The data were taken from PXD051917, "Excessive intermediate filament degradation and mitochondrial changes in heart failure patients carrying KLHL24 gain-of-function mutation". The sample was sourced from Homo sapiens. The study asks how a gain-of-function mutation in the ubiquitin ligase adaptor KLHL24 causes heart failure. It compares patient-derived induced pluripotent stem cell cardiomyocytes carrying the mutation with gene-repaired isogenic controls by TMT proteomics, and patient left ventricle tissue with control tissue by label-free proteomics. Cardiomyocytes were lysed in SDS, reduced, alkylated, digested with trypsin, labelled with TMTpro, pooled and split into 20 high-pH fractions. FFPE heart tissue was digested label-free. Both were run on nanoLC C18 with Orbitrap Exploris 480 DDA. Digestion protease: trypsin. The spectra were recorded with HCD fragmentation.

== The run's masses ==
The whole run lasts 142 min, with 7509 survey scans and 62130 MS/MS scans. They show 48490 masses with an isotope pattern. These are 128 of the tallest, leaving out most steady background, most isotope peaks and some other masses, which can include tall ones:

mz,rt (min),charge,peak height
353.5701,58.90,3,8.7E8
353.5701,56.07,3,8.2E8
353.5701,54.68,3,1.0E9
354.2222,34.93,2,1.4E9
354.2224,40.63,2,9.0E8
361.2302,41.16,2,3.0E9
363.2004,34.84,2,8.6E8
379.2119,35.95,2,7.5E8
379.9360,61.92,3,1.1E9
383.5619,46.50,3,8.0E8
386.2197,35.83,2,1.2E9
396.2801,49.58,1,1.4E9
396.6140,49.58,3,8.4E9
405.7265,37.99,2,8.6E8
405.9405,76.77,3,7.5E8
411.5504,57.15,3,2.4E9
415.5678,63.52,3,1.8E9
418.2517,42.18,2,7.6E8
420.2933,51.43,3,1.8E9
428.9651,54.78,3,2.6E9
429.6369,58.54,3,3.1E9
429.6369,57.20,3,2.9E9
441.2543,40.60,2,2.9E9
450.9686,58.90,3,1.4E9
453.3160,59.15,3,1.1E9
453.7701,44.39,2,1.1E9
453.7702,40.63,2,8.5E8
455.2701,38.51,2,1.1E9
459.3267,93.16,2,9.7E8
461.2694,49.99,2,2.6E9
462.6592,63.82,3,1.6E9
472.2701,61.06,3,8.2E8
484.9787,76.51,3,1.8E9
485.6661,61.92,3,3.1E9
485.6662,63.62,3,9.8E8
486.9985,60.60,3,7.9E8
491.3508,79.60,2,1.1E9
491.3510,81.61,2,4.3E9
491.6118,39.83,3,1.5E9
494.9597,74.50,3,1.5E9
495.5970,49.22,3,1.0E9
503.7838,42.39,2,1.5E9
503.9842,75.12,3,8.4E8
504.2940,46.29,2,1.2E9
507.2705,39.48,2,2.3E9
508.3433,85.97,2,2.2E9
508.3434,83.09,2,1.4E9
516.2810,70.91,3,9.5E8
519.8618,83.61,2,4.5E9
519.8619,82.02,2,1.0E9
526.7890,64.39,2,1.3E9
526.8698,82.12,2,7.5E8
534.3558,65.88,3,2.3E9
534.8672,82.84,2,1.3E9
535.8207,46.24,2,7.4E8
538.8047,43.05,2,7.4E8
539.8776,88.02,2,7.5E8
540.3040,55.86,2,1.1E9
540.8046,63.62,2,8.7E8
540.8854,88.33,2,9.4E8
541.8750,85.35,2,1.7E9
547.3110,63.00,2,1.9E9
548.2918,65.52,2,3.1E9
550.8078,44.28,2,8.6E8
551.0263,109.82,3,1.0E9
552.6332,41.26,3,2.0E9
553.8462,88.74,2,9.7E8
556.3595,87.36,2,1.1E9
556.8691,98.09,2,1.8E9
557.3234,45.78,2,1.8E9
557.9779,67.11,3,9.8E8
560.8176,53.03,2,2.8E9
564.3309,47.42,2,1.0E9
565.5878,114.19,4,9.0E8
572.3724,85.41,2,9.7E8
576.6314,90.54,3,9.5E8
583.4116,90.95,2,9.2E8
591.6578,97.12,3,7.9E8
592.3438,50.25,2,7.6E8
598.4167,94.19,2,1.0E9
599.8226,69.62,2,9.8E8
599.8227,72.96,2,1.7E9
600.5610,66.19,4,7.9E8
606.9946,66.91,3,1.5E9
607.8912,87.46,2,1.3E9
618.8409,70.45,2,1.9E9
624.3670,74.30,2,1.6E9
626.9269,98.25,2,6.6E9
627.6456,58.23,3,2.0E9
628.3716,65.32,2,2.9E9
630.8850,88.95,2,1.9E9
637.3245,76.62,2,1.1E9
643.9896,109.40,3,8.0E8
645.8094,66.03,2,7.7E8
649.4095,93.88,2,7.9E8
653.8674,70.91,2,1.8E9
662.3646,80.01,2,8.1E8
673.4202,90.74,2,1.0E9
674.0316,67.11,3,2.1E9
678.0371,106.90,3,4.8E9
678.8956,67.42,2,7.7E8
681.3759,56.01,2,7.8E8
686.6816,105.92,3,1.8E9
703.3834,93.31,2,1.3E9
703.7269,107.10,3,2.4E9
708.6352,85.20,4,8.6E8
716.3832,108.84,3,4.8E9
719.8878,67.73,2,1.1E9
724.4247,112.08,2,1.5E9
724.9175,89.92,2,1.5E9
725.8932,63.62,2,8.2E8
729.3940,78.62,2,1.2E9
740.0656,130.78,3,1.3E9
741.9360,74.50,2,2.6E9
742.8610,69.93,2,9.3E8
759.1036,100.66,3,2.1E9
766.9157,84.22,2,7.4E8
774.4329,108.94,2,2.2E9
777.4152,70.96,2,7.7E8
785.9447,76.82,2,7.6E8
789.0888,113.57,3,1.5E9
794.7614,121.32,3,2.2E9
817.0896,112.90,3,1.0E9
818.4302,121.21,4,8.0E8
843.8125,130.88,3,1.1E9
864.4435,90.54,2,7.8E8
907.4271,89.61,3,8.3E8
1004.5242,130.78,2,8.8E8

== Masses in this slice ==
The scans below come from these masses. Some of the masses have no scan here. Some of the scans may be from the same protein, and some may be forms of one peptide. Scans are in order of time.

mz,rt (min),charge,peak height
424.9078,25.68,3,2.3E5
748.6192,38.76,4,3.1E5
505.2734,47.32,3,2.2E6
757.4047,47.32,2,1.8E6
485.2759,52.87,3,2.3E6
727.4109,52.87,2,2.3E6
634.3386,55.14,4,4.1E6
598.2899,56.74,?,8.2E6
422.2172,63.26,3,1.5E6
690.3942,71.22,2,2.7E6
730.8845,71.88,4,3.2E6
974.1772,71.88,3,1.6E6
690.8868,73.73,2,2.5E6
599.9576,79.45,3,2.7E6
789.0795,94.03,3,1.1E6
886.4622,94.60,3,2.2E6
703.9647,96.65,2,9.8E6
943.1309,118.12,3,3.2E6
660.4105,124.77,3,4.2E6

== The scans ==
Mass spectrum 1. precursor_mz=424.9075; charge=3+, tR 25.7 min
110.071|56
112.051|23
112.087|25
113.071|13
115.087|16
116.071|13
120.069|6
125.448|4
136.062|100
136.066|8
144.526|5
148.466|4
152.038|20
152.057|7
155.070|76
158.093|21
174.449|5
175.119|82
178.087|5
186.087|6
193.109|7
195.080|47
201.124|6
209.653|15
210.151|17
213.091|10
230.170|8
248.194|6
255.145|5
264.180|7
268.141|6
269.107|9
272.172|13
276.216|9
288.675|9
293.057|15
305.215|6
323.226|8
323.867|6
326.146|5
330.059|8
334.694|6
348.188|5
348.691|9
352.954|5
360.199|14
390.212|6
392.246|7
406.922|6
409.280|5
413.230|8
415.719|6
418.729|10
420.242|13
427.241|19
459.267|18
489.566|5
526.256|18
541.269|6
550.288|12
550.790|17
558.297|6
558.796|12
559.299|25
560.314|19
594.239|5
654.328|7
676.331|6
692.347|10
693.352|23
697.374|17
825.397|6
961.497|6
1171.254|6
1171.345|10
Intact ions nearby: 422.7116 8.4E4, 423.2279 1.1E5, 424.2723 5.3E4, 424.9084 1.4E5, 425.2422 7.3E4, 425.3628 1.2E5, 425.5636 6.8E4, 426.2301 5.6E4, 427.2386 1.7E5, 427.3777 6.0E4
Peak labels: imm H (110.071); imm R-NH3 (112.087); y1-NH3+ (158.093); y1+ (175.119); b2++ (288.675); whole tag (305.215); b3-NH3++ (348.691); y3+ (360.199); a1+ (392.246); y7-NH3++ (418.729); b1+ (420.242); y7++ (427.241); y4+ (459.267); y5+ (560.314); y6+ (697.374)
Candidate sequences:
- [+304.2071]-DRHTVGQR, fairly confident
Protein: Ras-associating and dilute domain-containing protein (RADIL, Q96JH8)

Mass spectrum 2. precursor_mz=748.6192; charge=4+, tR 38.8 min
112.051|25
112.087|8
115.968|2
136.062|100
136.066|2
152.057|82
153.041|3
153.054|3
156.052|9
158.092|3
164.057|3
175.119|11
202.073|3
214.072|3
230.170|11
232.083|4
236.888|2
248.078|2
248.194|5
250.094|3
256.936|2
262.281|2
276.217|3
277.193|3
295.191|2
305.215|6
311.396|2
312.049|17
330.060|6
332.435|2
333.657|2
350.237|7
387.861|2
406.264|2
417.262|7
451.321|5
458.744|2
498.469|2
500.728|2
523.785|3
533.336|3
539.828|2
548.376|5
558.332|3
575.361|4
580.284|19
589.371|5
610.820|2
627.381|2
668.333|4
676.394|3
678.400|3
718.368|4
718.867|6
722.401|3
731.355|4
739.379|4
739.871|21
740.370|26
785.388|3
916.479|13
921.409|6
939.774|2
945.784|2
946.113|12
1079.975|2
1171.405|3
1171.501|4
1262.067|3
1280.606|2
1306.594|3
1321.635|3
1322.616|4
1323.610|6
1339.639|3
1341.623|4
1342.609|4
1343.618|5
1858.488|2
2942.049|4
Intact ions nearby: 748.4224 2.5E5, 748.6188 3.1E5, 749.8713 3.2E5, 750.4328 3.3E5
Peak labels: imm R-NH3 (112.087); b2++ (295.191); whole tag (305.215); y4++ (417.262); y1+ (451.321); b6++ (523.785); y2+ (548.376); b2+ (589.371); b8++ (610.820); b9++ (668.333); b11-H2O++ (731.355); y12++ (785.388); b18++ (1079.975); b21-H2O++ (1262.067)
Candidate sequences:
- [+304.2071]-RQNQQSSSDSGSSSSSEDERPK[+304.2071], fairly confident
Protein: Serine/arginine repetitive matrix protein 1 (SRRM1, Q8IYB3)

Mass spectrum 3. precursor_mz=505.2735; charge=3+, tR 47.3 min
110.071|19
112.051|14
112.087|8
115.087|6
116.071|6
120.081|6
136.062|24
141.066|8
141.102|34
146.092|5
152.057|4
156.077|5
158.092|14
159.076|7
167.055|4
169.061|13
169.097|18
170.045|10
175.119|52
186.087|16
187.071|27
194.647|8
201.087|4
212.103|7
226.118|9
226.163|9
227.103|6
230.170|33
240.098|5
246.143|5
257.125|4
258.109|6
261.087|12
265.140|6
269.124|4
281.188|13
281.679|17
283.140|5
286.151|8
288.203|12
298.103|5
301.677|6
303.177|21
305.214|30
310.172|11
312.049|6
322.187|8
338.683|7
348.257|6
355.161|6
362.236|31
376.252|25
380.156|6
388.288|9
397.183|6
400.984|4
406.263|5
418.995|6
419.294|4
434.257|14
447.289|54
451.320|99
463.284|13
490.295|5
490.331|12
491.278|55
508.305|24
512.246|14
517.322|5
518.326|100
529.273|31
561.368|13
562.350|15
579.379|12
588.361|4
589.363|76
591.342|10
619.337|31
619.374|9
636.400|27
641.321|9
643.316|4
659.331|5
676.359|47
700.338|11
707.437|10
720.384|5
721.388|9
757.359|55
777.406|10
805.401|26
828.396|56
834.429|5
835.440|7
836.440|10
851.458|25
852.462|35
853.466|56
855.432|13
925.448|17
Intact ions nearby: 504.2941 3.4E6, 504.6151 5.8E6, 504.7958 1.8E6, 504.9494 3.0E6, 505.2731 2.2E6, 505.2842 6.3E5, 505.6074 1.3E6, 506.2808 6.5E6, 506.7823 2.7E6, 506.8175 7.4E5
Peak labels: imm R-NH3 (112.087); y1-NH3+ (158.092); y1+ (175.119); int. AGG (186.087); int. PAG (226.118); y4++ (265.140); int. GNP (269.124); int. PAGG (283.140); y2-NH3+ (286.151); y2+ (303.177); whole tag (305.214); a1+ (348.257); int. PEQ (355.161); b1+ (376.252); int. PAGGN (397.183); a2+ (419.294); b2+ (447.289); a3+ (490.331); y4-NH3+ (512.246); b3+ (518.326); y4+ (529.273); a4+ (561.368); b4+ (589.363); y5+ (643.316); y6+ (700.338); y7+ (757.359); y8+ (828.396); y9+ (925.448)
Candidate sequences:
- [+304.2071]-AAAAPAGGNPEQR, confident
Protein: Male-specific lethal 1 homolog (MSL1, Q68DK7)
Probably co-isolated: [+304.2071]-GEQGEAGQK[+304.2071] (3+, m/z 504.61): y1+ (451.320); b2+ (491.278); y2+ (579.379); b3+ (619.337); y3+ (636.400); b4+ (676.359); y4+ (707.437); b5+ (805.401)

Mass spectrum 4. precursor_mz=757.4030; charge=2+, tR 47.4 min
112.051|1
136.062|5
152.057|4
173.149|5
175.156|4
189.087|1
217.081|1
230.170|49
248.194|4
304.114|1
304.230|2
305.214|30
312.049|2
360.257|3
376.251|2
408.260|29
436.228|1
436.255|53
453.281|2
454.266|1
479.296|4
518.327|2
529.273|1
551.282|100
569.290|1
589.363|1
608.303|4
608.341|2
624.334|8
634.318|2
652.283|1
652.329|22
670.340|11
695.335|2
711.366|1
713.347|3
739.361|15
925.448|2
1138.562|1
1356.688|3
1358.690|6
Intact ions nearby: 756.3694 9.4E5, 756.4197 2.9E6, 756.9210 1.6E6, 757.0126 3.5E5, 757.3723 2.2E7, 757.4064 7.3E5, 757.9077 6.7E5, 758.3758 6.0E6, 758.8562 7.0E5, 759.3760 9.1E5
Same neutral mass as scan 3, at another charge and at about the same time. Recurring here: that scan's b1+, b3+, b4+, y4+ and y9+.
Peak labels: whole tag (305.214); b1+ (376.251); b3+ (518.327); y4+ (529.273); b4+ (589.363); y9+ (925.448); y12+ (1138.562)
Candidate sequences:
- [+304.2071]-AAAAPAGGNPEQR, fairly confident
Protein: Male-specific lethal 1 homolog (MSL1, Q68DK7)

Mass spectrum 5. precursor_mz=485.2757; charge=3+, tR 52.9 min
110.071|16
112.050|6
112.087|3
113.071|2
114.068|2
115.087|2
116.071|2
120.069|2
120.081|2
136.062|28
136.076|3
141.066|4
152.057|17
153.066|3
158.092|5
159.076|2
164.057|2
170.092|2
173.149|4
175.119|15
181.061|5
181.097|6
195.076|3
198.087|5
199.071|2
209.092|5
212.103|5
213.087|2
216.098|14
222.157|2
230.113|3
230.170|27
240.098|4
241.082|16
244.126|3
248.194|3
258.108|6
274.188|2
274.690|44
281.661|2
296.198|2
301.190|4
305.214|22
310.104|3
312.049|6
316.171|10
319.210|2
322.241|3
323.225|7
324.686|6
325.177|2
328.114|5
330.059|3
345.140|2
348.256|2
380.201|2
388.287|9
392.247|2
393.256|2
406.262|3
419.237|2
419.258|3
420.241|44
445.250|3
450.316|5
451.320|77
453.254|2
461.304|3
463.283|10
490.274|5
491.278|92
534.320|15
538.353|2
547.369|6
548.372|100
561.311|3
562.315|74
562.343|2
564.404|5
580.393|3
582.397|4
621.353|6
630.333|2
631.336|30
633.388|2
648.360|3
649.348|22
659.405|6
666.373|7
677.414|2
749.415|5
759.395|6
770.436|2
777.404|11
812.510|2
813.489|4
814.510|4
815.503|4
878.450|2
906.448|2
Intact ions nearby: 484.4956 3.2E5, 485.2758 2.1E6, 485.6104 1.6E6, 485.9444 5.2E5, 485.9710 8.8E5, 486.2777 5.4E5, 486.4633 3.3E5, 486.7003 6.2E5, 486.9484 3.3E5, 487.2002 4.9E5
Peak labels: int. AS-H2O (141.066); int. AS (159.076); int. SQ-H2O (198.087); int. AAS-H2O (212.103); int. SQ (216.098); int. AAS (230.113); int. QE-H2O (240.098); int. QE (258.108); y2++ (274.690); whole tag (305.214); int. SQE (345.140); a1+ (392.247); b1+ (420.241); y1+ (451.320); a2+ (463.283); b2+ (491.278); a3+ (534.320); y2+ (548.372); b3+ (562.315); a4+ (621.353); b4-H2O+ (631.336); b4+ (649.348); y3-H2O+ (659.405); y3+ (677.414); a5+ (749.415); b5-H2O+ (759.395); b5+ (777.404); a6+ (878.450); b6+ (906.448)
Candidate sequences:
- [+304.2071]-DAASQEPK[+304.2071], confident
Protein: Pre-mRNA-splicing factor ATP-dependent RNA helicase DHX16 (DHX16, O60231)

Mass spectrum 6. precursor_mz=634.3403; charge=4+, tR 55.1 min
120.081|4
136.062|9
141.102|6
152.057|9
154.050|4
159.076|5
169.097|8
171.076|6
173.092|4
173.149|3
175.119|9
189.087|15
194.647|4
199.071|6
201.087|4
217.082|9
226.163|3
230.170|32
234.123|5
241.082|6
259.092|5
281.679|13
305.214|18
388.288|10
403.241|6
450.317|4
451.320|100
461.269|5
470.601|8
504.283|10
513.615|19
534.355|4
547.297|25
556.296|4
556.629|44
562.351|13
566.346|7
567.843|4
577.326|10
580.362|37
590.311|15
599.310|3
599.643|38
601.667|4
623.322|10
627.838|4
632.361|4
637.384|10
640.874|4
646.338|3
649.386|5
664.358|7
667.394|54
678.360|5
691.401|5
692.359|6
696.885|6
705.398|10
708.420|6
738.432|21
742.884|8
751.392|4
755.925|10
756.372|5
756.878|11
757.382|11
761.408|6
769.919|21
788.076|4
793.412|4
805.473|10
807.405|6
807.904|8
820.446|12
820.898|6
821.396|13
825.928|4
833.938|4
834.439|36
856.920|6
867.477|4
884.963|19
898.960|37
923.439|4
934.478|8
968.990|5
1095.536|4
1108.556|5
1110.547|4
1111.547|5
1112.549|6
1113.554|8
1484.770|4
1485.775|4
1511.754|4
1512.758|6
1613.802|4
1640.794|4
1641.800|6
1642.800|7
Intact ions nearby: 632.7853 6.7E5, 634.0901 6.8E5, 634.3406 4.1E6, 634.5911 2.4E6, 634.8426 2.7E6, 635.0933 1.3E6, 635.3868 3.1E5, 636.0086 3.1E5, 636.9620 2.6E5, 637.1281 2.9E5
Peak labels: int. AS (159.076); int. EA-CO (173.092); int. SE-CO (189.087); int. SE-H2O (199.071); int. EA (201.087); int. SE (217.082); y1++ (226.163); int. EE-H2O (241.082); int. EE (259.092); y2-H2O++ (281.679); whole tag (305.214); y1+ (451.320); b6+++ (470.601); b7+++ (513.615); b8+++ (556.629); y2-H2O+ (562.351); b4-NH3++ (567.843); y2+ (580.362); b9+++ (599.643); b10+++ (623.322); b5-NH3++ (632.361); b5++ (640.874); y3-H2O+ (649.386); y3+ (667.394); b6-NH3++ (696.885); b6++ (705.398); y4+ (738.432); b7-NH3++ (761.408); b7++ (769.919); b8-NH3++ (825.928); b8++ (834.439); y5+ (867.477); b9++ (898.960); b10++ (934.478); b11-H2O++ (968.990)
Candidate sequences:
- [+304.2071]-K[+304.2071]REEEEEEEASEK[+304.2071], confident
Protein: Pre-mRNA-splicing factor ATP-dependent RNA helicase DHX16 (DHX16, O60231)
Probably co-isolated: [+304.2071]-GSGASSGDTAPAADK[+304.2071] (3+, m/z 634.00): y2+ (566.346); b4+ (577.326); y3+ (637.384); b5+ (664.358); y4+ (708.420); b6+ (751.392); y5+ (805.473); b8+ (923.439)

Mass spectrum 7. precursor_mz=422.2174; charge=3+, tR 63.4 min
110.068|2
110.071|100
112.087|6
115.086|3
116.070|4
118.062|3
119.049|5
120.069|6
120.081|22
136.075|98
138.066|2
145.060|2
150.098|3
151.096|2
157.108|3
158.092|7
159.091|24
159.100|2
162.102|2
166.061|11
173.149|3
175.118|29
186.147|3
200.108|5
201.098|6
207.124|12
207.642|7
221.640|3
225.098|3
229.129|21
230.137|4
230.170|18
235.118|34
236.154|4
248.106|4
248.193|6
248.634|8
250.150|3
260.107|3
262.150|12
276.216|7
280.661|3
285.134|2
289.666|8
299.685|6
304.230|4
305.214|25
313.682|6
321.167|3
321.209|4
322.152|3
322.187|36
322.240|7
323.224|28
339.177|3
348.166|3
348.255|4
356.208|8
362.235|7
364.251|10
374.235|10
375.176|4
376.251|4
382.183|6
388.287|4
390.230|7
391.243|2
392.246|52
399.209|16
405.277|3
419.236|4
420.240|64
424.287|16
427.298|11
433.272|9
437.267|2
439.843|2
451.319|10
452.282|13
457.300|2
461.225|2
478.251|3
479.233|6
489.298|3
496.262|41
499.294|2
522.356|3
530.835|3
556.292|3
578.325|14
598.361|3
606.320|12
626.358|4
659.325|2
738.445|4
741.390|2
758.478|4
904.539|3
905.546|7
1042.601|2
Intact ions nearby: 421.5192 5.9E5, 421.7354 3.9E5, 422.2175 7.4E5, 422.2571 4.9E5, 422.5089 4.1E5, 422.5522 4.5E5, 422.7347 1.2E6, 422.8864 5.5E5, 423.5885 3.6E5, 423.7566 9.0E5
Peak labels: imm H (110.071); imm R-NH3 (112.087); imm Y (136.075); y1-H2O+ (157.108); y1-NH3+ (158.092); imm W (159.091); y1+ (175.118); y3++ (200.108); int. PH-CO (207.124); int. HS (225.098); int. PH (235.118); y4++ (248.634); y2+ (262.150); whole tag (305.214); int. PHS (322.152); y3-NH3+ (382.183); a1+ (392.246); y3+ (399.209); b1+ (420.240); y4-H2O+ (478.251); y4-NH3+ (479.233); y4+ (496.262); a2+ (578.325); b2+ (606.320); y5+ (659.325); a3+ (741.390)
Candidate sequences:
- [+304.2071]-DWYPHSR, confident
Protein: Heat shock protein beta-1 (HSPB1, P04792)

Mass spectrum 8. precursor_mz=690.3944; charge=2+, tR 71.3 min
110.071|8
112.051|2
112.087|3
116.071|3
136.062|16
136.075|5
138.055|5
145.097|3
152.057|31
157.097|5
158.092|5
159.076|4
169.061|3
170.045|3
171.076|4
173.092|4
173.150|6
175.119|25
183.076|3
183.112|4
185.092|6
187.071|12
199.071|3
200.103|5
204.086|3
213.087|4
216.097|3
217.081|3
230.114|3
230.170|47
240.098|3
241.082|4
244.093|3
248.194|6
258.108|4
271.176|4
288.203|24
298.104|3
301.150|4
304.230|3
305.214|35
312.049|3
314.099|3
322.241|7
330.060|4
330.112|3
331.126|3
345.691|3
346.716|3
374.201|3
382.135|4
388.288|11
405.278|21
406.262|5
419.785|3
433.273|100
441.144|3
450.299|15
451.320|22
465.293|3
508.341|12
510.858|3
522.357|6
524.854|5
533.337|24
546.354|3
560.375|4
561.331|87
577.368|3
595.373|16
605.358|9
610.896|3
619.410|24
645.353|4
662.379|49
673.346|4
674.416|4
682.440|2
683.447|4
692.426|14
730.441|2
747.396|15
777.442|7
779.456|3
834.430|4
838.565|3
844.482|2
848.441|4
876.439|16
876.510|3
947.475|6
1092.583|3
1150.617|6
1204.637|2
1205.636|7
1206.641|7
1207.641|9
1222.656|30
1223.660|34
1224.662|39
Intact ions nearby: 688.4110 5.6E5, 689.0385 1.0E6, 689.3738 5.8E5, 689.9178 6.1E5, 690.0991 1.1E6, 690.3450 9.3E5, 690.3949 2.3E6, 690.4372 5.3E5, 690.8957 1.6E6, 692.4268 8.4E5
Peak labels: imm R-NH3 (112.087); y1-NH3+ (158.092); y1+ (175.119); y2-NH3+ (271.176); y2+ (288.203); whole tag (305.214); y7++ (374.201); a1+ (405.278); b1+ (433.273); b2+ (546.354); y7+ (747.396); b5+ (777.442); y8+ (834.430); b6+ (876.510); b8+ (1092.583)
Candidate sequences:
- [+304.2071]-QLSSGVSEIR, confident
Protein: Heat shock protein beta-1 (HSPB1, P04792)

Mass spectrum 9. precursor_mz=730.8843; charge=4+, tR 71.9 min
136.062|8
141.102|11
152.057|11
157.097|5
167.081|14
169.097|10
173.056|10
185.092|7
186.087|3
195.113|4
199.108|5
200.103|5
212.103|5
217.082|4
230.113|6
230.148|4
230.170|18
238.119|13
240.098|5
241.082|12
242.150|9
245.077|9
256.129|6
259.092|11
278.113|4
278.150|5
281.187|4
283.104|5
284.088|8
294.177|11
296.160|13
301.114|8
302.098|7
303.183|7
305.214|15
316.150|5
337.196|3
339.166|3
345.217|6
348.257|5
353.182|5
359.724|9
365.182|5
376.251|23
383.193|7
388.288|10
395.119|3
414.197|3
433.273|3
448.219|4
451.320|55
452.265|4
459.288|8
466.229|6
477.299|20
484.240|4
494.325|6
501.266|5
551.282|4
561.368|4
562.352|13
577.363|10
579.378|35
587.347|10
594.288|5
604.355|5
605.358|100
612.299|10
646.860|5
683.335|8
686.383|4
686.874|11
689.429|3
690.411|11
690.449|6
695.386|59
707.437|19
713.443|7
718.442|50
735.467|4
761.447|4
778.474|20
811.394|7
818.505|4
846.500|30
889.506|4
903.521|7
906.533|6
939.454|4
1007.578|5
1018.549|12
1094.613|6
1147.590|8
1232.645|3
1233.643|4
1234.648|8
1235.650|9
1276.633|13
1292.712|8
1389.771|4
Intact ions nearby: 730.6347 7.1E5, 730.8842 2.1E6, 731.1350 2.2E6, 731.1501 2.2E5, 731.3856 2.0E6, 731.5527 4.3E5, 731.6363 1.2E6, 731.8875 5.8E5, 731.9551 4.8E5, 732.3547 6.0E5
Peak labels: int. AP-CO (141.102); int. PS-CO (157.097); int. PS-H2O (167.081); int. AP (169.097); int. GD (173.056); int. PS (185.092); int. QG (186.087); int. PP (195.113); int. PT (199.108); int. QA (200.103); int. TQ-H2O (212.103); int. DE-CO (217.082); int. TQ (230.113); int. PSA-H2O (238.119); int. EE-H2O (241.082); int. QL (242.150); int. DE (245.077); int. PSA (256.129); int. EE (259.092); int. PPT-H2O (278.150); int. GDE-H2O (284.088); int. PPT (296.160); int. QGD (301.114); int. GDE (302.098); whole tag (305.214); a1+ (348.257); int. PSAP (353.182); b1+ (376.251); int. PPTS (383.193); int. LQGD (414.197); y1+ (451.320); b2-H2O+ (459.288); b2+ (477.299); int. PPTST (484.240); int. PSAPPT (551.282); y2-H2O+ (561.368); y2-NH3+ (562.352); a3+ (577.363); y2+ (579.378); b3-H2O+ (587.347); b3+ (605.358); int. PPTSTQ (612.299); y9++ (646.860); y10-H2O++ (686.383); y10-NH3++ (686.874); y3-H2O+ (689.429); y3-NH3+ (690.411); a4+ (690.449); y10++ (695.386); y3+ (707.437); b4+ (718.442); y4-NH3+ (761.447); y4+ (778.474); a5+ (818.505); b5+ (846.500); y5-NH3+ (889.506); b6+ (903.521); y5+ (906.533); y6+ (1007.578); b7+ (1018.549); y7+ (1094.613); b8+ (1147.590); b9+ (1276.633); y9+ (1292.712); y10+ (1389.771)
Candidate sequences:
- [+304.2071]-ATQLQGDEEPSAPPTSTQAQQK[+304.2071], confident
Protein: Pre-mRNA-splicing factor ATP-dependent RNA helicase DHX16 (DHX16, O60231)

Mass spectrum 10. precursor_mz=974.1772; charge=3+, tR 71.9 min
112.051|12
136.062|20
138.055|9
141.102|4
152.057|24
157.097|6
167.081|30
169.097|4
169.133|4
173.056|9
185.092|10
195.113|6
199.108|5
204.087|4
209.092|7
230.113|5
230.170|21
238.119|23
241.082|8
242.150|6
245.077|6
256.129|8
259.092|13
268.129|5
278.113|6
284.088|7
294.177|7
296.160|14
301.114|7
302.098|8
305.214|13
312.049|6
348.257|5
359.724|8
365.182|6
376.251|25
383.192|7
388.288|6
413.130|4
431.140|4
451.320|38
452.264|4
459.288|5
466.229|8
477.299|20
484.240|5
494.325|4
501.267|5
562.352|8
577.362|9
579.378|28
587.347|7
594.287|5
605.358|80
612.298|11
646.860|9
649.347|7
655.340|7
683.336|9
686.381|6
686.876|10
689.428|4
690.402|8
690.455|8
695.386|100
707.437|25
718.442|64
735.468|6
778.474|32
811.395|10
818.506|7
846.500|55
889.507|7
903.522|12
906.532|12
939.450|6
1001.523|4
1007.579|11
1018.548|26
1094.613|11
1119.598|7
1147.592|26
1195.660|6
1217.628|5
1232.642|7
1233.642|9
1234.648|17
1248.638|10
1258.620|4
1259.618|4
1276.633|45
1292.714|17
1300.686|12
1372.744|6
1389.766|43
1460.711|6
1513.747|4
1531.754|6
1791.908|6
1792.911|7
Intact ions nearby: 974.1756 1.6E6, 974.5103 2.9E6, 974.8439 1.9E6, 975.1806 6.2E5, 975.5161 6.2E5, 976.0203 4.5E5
Same neutral mass as scan 9, in a different charge state and at about the same time. Shared peaks include that scan's y4+, y5+, y6+, y7+, y9+, y9++, y10+ and y10++.
Peak labels: int. AP-CO (141.102); int. PS-CO (157.097); int. PS-H2O (167.081); int. AP (169.097); int. GD (173.056); int. PS (185.092); int. PP (195.113); int. PT (199.108); int. TQ (230.113); int. PSA-H2O (238.119); int. EE-H2O (241.082); int. QL (242.150); int. DE (245.077); int. PSA (256.129); int. EE (259.092); int. GDE-H2O (284.088); int. PPT (296.160); int. QGD (301.114); int. GDE (302.098); whole tag (305.214); a1+ (348.257); b1+ (376.251); int. PPTS (383.192); int. GDEE (431.140); y1+ (451.320); b2-H2O+ (459.288); b2+ (477.299); int. PPTST (484.240); y2-NH3+ (562.352); a3+ (577.362); y2+ (579.378); b3-H2O+ (587.347); b3+ (605.358); int. PPTSTQ (612.298); y9++ (646.860); y10-H2O++ (686.381); y10-NH3++ (686.876); y3-H2O+ (689.428); y10++ (695.386); y3+ (707.437); b4+ (718.442); y4+ (778.474); a5+ (818.506); b5+ (846.500); y5-NH3+ (889.507); b6+ (903.522); y5+ (906.532); b7-NH3+ (1001.523); y6+ (1007.579); b7+ (1018.548); y7+ (1094.613); a8+ (1119.598); b8+ (1147.592); y8+ (1195.660); a9+ (1248.638); b9-H2O+ (1258.620); b9-NH3+ (1259.618); b9+ (1276.633); y9+ (1292.714); y10-NH3+ (1372.744); y10+ (1389.766); b11+ (1460.711); b12-H2O+ (1513.747); b12+ (1531.754)
Candidate sequences:
- [+304.2071]-ATQLQGDEEPSAPPTSTQAQQK[+304.2071], confident
Protein: Pre-mRNA-splicing factor ATP-dependent RNA helicase DHX16 (DHX16, O60231)

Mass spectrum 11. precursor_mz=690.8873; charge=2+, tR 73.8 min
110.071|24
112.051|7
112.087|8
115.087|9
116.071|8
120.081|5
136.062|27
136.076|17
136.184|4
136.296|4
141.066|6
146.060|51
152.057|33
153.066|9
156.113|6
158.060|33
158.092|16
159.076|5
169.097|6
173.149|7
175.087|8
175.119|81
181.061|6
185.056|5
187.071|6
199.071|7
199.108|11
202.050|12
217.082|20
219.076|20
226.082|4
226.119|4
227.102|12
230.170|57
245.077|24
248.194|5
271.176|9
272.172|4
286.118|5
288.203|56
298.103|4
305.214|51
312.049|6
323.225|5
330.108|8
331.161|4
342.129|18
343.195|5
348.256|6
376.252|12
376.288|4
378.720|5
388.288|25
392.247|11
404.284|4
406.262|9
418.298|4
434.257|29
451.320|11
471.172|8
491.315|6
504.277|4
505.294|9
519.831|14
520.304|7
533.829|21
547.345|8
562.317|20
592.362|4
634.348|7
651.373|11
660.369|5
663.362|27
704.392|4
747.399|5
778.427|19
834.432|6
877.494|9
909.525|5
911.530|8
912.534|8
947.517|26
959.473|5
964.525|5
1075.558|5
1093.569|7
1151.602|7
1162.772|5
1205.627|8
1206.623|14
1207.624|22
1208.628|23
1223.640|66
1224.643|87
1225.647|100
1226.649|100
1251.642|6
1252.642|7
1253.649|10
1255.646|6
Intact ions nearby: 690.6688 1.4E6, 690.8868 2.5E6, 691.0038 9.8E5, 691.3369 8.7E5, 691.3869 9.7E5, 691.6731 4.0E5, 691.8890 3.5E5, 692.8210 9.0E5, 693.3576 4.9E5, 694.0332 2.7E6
Against scan 8, this peptide measures about 0.99 Da heavier. Shared peaks include that scan's y1+, y2+, y7+ and y8+. Moved by the same mass: scan 8's b1+ to 434.257, b2+ to 547.345, b5+ to 778.427, b6+ to 877.494, b8+ to 1093.569.
Peak labels: imm R-NH3 (112.087); y1-NH3+ (158.092); y1+ (175.119); y2-NH3+ (271.176); y2+ (288.203); whole tag (305.214); a1+ (406.262); b1+ (434.257); y4+ (504.277); b2+ (547.345); y6+ (660.369); y7+ (747.399); b5+ (778.427); y8+ (834.432); b6+ (877.494); y9+ (947.517); b7+ (964.525); b8-H2O+ (1075.558); b8+ (1093.569)
Candidate sequences:
- [+304.2071]-Q[+0.9840]LSSGVSEIR, confident
Protein: Heat shock protein beta-1 (HSPB1, P04792)

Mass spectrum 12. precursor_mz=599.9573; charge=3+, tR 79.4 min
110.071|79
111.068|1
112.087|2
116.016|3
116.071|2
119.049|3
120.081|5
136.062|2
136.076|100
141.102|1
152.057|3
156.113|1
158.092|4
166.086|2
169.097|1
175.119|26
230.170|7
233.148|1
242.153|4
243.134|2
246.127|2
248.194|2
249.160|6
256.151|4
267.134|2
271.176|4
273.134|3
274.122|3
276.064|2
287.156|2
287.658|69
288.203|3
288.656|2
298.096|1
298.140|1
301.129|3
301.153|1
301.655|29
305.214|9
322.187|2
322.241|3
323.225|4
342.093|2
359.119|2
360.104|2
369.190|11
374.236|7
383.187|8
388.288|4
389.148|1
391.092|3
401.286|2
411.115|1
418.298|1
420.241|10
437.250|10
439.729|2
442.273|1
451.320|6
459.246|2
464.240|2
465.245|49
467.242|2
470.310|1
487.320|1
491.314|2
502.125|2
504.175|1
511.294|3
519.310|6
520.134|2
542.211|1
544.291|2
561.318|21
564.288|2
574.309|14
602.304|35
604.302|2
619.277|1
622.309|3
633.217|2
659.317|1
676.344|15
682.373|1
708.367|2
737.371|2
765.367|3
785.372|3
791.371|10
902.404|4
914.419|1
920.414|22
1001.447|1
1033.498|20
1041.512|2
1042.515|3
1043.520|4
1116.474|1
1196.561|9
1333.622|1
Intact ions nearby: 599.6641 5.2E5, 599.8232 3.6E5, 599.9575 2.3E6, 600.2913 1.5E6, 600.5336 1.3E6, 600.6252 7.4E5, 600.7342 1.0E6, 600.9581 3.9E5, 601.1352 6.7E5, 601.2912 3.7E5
Peak labels: imm H (110.071); imm R-NH3 (112.087); imm Y (136.076); y1-NH3+ (158.092); y1+ (175.119); int. IE (243.134); int. C[+57.0215]L-CO (246.127); y2-NH3+ (271.176); int. HY-CO (273.134); int. C[+57.0215]L (274.122); int. DC[+57.0215] (276.064); y2+ (288.203); int. HY (301.129); b2++ (301.655); whole tag (305.214); int. EDD-H2O (342.093); int. EDD (360.104); b3++ (383.187); int. DC[+57.0215]L (389.148); int. DDC[+57.0215] (391.092); y3+ (401.286); a1+ (437.250); b4++ (439.729); b1+ (465.245); int. DDC[+57.0215]L (504.175); int. EDDC[+57.0215] (520.134); y4-NH3+ (544.291); y4+ (561.318); a2+ (574.309); b2+ (602.304); b7++ (619.277); y5-NH3+ (659.317); y5+ (676.344); a3+ (737.371); b3+ (765.367); y6+ (791.371); y7-H2O+ (902.404); y7+ (920.414); y8+ (1033.498); y9+ (1196.561); y10+ (1333.622)
Candidate sequences:
- [+304.2071]-C[+57.0215]HYIEDDC[+57.0215]LLR, confident
Protein: ATP synthase subunit s, mitochondrial (DMAC2L, Q99766)

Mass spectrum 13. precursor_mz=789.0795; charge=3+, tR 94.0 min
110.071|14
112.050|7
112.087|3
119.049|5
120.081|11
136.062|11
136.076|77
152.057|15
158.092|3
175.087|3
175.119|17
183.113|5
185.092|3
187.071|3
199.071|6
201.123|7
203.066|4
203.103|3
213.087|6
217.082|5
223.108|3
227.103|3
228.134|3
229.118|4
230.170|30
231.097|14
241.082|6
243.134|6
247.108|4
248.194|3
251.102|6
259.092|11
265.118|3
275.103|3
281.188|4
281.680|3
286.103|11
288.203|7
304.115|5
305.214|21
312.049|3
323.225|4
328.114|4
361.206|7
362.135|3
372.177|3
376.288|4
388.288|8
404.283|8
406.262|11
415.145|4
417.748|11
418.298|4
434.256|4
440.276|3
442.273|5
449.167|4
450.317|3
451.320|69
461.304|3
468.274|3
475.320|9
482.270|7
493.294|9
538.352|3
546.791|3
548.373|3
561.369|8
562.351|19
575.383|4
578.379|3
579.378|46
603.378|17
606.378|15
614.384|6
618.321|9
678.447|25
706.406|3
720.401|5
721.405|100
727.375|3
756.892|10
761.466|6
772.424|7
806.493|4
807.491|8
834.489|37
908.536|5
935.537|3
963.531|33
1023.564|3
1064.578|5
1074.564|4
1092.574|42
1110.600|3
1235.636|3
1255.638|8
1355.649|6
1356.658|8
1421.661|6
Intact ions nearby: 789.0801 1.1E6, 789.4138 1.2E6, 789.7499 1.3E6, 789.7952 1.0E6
Peak labels: imm Y (136.076); int. SL-H2O (183.113); int. DT-H2O (199.071); int. SL (201.123); int. SD (203.066); int. TE-CO (203.103); int. TE-H2O (213.087); int. DT (217.082); int. YS-CO (223.108); int. VQ (228.134); int. LD (229.118); int. TE (231.097); int. EE-H2O (241.082); int. IE (243.134); int. YS (251.102); int. EE (259.092); y2-NH3++ (281.680); int. SDT-H2O (286.103); int. SDT (304.115); whole tag (305.214); int. IEE (372.177); b1+ (406.262); y1+ (451.320); b2+ (493.294); y7-H2O++ (546.791); y2-H2O+ (561.369); y2-NH3+ (562.351); a3+ (578.379); y2+ (579.378); b3+ (606.378); y3+ (678.447); b4+ (721.405); a5+ (806.493); y4+ (807.491); b5+ (834.489); y5+ (908.536); a6+ (935.537); b6+ (963.531); y6+ (1023.564); a7+ (1064.578); b7-H2O+ (1074.564); b7+ (1092.574); y7+ (1110.600); b8+ (1255.638)
Candidate sequences:
- [+304.2071]-TSLDIEEYSDTEVQK[+304.2071], confident
Protein: Thiopurine S-methyltransferase (TPMT, P51580)

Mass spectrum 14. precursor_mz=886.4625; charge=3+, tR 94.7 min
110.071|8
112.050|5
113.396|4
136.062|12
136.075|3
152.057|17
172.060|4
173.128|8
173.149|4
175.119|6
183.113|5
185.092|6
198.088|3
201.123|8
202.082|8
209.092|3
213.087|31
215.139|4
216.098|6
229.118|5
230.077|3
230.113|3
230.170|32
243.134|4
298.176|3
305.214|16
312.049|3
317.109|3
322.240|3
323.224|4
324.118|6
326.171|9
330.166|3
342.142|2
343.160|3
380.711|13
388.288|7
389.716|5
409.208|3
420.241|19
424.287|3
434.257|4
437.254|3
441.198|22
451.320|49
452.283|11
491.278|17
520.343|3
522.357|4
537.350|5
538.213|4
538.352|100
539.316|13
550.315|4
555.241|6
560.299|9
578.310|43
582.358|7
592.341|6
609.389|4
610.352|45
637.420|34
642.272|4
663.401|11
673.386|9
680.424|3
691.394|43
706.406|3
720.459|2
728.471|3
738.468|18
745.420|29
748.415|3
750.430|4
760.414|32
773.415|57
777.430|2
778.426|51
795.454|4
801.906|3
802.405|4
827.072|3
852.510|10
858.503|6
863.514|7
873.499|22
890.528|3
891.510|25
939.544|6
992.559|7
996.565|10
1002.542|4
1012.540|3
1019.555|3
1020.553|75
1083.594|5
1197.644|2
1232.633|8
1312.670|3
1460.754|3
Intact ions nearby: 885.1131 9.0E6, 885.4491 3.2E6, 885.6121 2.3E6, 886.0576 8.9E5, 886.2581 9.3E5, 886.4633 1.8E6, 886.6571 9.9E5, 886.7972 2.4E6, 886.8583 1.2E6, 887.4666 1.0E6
Peak labels: int. SI-CO (173.128); int. SI-H2O (183.113); int. PD-CO (185.092); int. NT-H2O (198.088); int. SI (201.123); int. NS (202.082); int. PD (213.087); int. LE-CO (215.139); int. NT (216.098); int. DL (229.118); int. DN (230.077); int. LE (243.134); whole tag (305.214); int. DNS (317.109); int. PDL (326.171); int. SLE (330.166); int. LDN (343.160); b1+ (420.241); int. PDLD (441.198); y1+ (451.320); b2+ (491.278); y2-H2O+ (520.343); y2+ (538.352); a3+ (550.315); int. PDLDN (555.241); b3-H2O+ (560.299); b3+ (578.310); y3+ (637.420); int. PDLDNS (642.272); a4+ (663.401); b4-H2O+ (673.386); b4+ (691.394); y4-H2O+ (720.459); y4+ (738.468); a5+ (750.430); b5-H2O+ (760.414); b5+ (778.426); y5+ (852.510); a6+ (863.514); b6-H2O+ (873.499); b6+ (891.510); y6+ (939.544); a7+ (992.559); y7+ (996.565); b7-H2O+ (1002.542); b7+ (1020.553); y8+ (1083.594); y9+ (1197.644); b9+ (1232.633); y10+ (1312.670); b11+ (1460.754)
Candidate sequences:
- [+304.2071]-DASISLEPDLDNSGSNTVSK[+304.2071], confident
Protein: Cardiomyopathy-associated protein 5 (CMYA5, Q8N3K9)

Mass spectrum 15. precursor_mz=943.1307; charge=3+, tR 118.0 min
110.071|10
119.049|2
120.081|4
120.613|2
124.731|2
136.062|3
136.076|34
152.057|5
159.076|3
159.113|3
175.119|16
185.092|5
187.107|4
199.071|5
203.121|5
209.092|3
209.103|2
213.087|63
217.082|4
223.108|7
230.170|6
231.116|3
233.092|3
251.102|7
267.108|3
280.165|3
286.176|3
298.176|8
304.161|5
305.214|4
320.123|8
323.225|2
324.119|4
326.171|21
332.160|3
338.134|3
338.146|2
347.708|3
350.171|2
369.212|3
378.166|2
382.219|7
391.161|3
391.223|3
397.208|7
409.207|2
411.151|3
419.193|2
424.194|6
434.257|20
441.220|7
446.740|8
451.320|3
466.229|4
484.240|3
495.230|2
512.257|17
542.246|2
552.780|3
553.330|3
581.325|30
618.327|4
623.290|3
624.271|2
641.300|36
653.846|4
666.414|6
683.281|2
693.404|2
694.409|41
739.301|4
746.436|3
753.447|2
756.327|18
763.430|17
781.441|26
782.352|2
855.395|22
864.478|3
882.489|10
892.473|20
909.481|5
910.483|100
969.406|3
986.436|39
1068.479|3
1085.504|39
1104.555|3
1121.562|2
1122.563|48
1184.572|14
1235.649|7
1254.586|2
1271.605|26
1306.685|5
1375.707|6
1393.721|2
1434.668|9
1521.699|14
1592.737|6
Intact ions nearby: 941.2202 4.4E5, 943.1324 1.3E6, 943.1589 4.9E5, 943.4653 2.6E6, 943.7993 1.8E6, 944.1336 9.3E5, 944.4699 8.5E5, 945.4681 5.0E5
Peak labels: imm H (110.071); imm F (120.081); imm Y (136.076); int. AS (159.076); int. SV-CO (159.113); y1+ (175.119); int. PD-CO (185.092); int. SV (187.107); int. SE-H2O (199.071); int. VM-CO (203.121); int. AH (209.103); int. PD (213.087); int. SE (217.082); int. SY-CO (223.108); int. VM (231.116); int. SY-H2O (233.092); int. SY (251.102); int. HE (267.108); int. SVV (286.176); y2+ (304.161); whole tag (305.214); int. SYS-H2O (320.123); int. PDL (326.171); int. YSV-H2O (332.160); int. SYS (338.134); int. EAH (338.146); int. YSV (350.171); int. PDLA (397.208); y7-H2O++ (419.193); y3-NH3+ (424.194); b1+ (434.257); y3+ (441.220); int. PDLAS (484.240); y4-NH3+ (495.230); y4+ (512.257); a2+ (553.330); b2+ (581.325); y5-H2O+ (623.290); y5-NH3+ (624.271); y5+ (641.300); a3+ (666.414); b3+ (694.409); y6-NH3+ (739.301); a4+ (753.447); y6+ (756.327); b4-H2O+ (763.430); b4+ (781.441); y7+ (855.395); a5+ (882.489); b5-H2O+ (892.473); b5+ (910.483); y8-NH3+ (969.406); y8+ (986.436); y9-NH3+ (1068.479); y9+ (1085.504); b7-H2O+ (1104.555); b7+ (1122.563); y10+ (1184.572); b8+ (1235.649); y11-NH3+ (1254.586); y11+ (1271.605); b9+ (1306.685); b10-H2O+ (1375.707); b10+ (1393.721); y12+ (1434.668); y13+ (1521.699); y14+ (1592.737)
Candidate sequences:
- [+304.2071]-EFLSEPDLASYSVVMVDEAHER, confident
Protein: Pre-mRNA-splicing factor ATP-dependent RNA helicase DHX16 (DHX16, O60231)

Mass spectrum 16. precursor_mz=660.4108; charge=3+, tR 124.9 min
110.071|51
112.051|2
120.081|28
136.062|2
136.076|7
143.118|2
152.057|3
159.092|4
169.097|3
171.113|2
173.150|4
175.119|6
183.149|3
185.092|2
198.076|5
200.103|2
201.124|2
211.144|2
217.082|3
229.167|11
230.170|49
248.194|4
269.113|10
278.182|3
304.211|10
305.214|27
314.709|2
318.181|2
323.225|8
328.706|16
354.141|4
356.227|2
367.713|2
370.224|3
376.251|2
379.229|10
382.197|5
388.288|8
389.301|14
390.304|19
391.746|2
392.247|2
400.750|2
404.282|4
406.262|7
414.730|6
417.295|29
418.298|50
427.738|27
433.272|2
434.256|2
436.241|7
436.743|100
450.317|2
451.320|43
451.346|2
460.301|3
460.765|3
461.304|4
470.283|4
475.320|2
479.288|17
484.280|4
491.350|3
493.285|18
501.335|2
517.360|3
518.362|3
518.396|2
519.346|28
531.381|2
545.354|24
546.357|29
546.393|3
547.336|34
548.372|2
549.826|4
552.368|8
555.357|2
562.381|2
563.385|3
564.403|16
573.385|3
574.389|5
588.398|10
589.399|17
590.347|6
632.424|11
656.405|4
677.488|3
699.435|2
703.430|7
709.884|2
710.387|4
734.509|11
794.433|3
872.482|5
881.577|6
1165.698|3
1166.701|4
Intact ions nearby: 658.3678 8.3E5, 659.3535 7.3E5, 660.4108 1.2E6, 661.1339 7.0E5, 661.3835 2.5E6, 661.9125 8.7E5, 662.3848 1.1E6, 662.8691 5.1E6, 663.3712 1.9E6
Peak labels: imm H (110.071); imm F (120.081); int. GL-CO (143.118); int. GL (171.113); int. TD (217.082); whole tag (305.214); int. LFG (318.181); b3++ (328.706); int. HTD (354.141); b4-H2O++ (370.224); b4++ (379.229); b1+ (406.262); b5-H2O++ (427.738); b5++ (436.743); y1+ (451.320); b6-H2O++ (484.280); a2+ (491.350); b6++ (493.285); b2-H2O+ (501.335); b2+ (519.346); y2-H2O+ (546.393); b7++ (549.826); y2+ (564.403); b3+ (656.405); y3+ (677.488); y4+ (734.509); b5+ (872.482); y5+ (881.577)
Candidate sequences:
- [+304.2071]-TLHTDILFGLIK[+304.2071], confident
Protein: Pre-mRNA-splicing factor ATP-dependent RNA helicase DHX16 (DHX16, O60231)

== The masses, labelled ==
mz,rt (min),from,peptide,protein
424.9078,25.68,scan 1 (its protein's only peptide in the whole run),[+304.2071]-DRHTVGQR,RADIL (rests on one peptide)
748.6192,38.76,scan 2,[+304.2071]-RQNQQSSSDSGSSSSSEDERPK[+304.2071],SRRM1
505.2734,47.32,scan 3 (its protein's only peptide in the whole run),[+304.2071]-AAAAPAGGNPEQR,MSL1 (rests on one peptide)
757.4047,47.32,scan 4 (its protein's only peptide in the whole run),[+304.2071]-AAAAPAGGNPEQR,MSL1 (rests on one peptide)
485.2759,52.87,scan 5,[+304.2071]-DAASQEPK[+304.2071],DHX16
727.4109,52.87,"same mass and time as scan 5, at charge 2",[+304.2071]-DAASQEPK[+304.2071],DHX16
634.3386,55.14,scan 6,[+304.2071]-K[+304.2071]REEEEEEEASEK[+304.2071],DHX16
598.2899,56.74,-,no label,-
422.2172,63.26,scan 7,[+304.2071]-DWYPHSR,HSPB1
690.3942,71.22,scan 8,[+304.2071]-QLSSGVSEIR,HSPB1
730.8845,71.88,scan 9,[+304.2071]-ATQLQGDEEPSAPPTSTQAQQK[+304.2071],DHX16
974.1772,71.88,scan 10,[+304.2071]-ATQLQGDEEPSAPPTSTQAQQK[+304.2071],DHX16
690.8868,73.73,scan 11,[+304.2071]-Q[+0.9840]LSSGVSEIR,HSPB1
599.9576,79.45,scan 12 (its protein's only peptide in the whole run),[+304.2071]-C[+57.0215]HYIEDDC[+57.0215]LLR,DMAC2L (rests on one peptide)
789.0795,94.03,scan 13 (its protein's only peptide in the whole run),[+304.2071]-TSLDIEEYSDTEVQK[+304.2071],TPMT (rests on one peptide)
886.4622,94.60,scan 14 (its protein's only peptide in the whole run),[+304.2071]-DASISLEPDLDNSGSNTVSK[+304.2071],CMYA5 (rests on one peptide)
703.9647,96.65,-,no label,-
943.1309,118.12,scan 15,[+304.2071]-EFLSEPDLASYSVVMVDEAHER,DHX16
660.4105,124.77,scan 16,[+304.2071]-TLHTDILFGLIK[+304.2071],DHX16

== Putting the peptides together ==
- Scans 5, 6, 9, 10, 15 and 16: 5 peptides of Pre-mRNA-splicing factor ATP-dependent RNA helicase DHX16 (DHX16, O60231). These scans cover residues 131-143, 345-352, 368-389 and 504-537 of its 1041 residues.
- Scans 7, 8 and 11: 2 peptides of Heat shock protein beta-1 (HSPB1, P04792). These scans cover residues 21-27 and 80-89 of its 205 residues.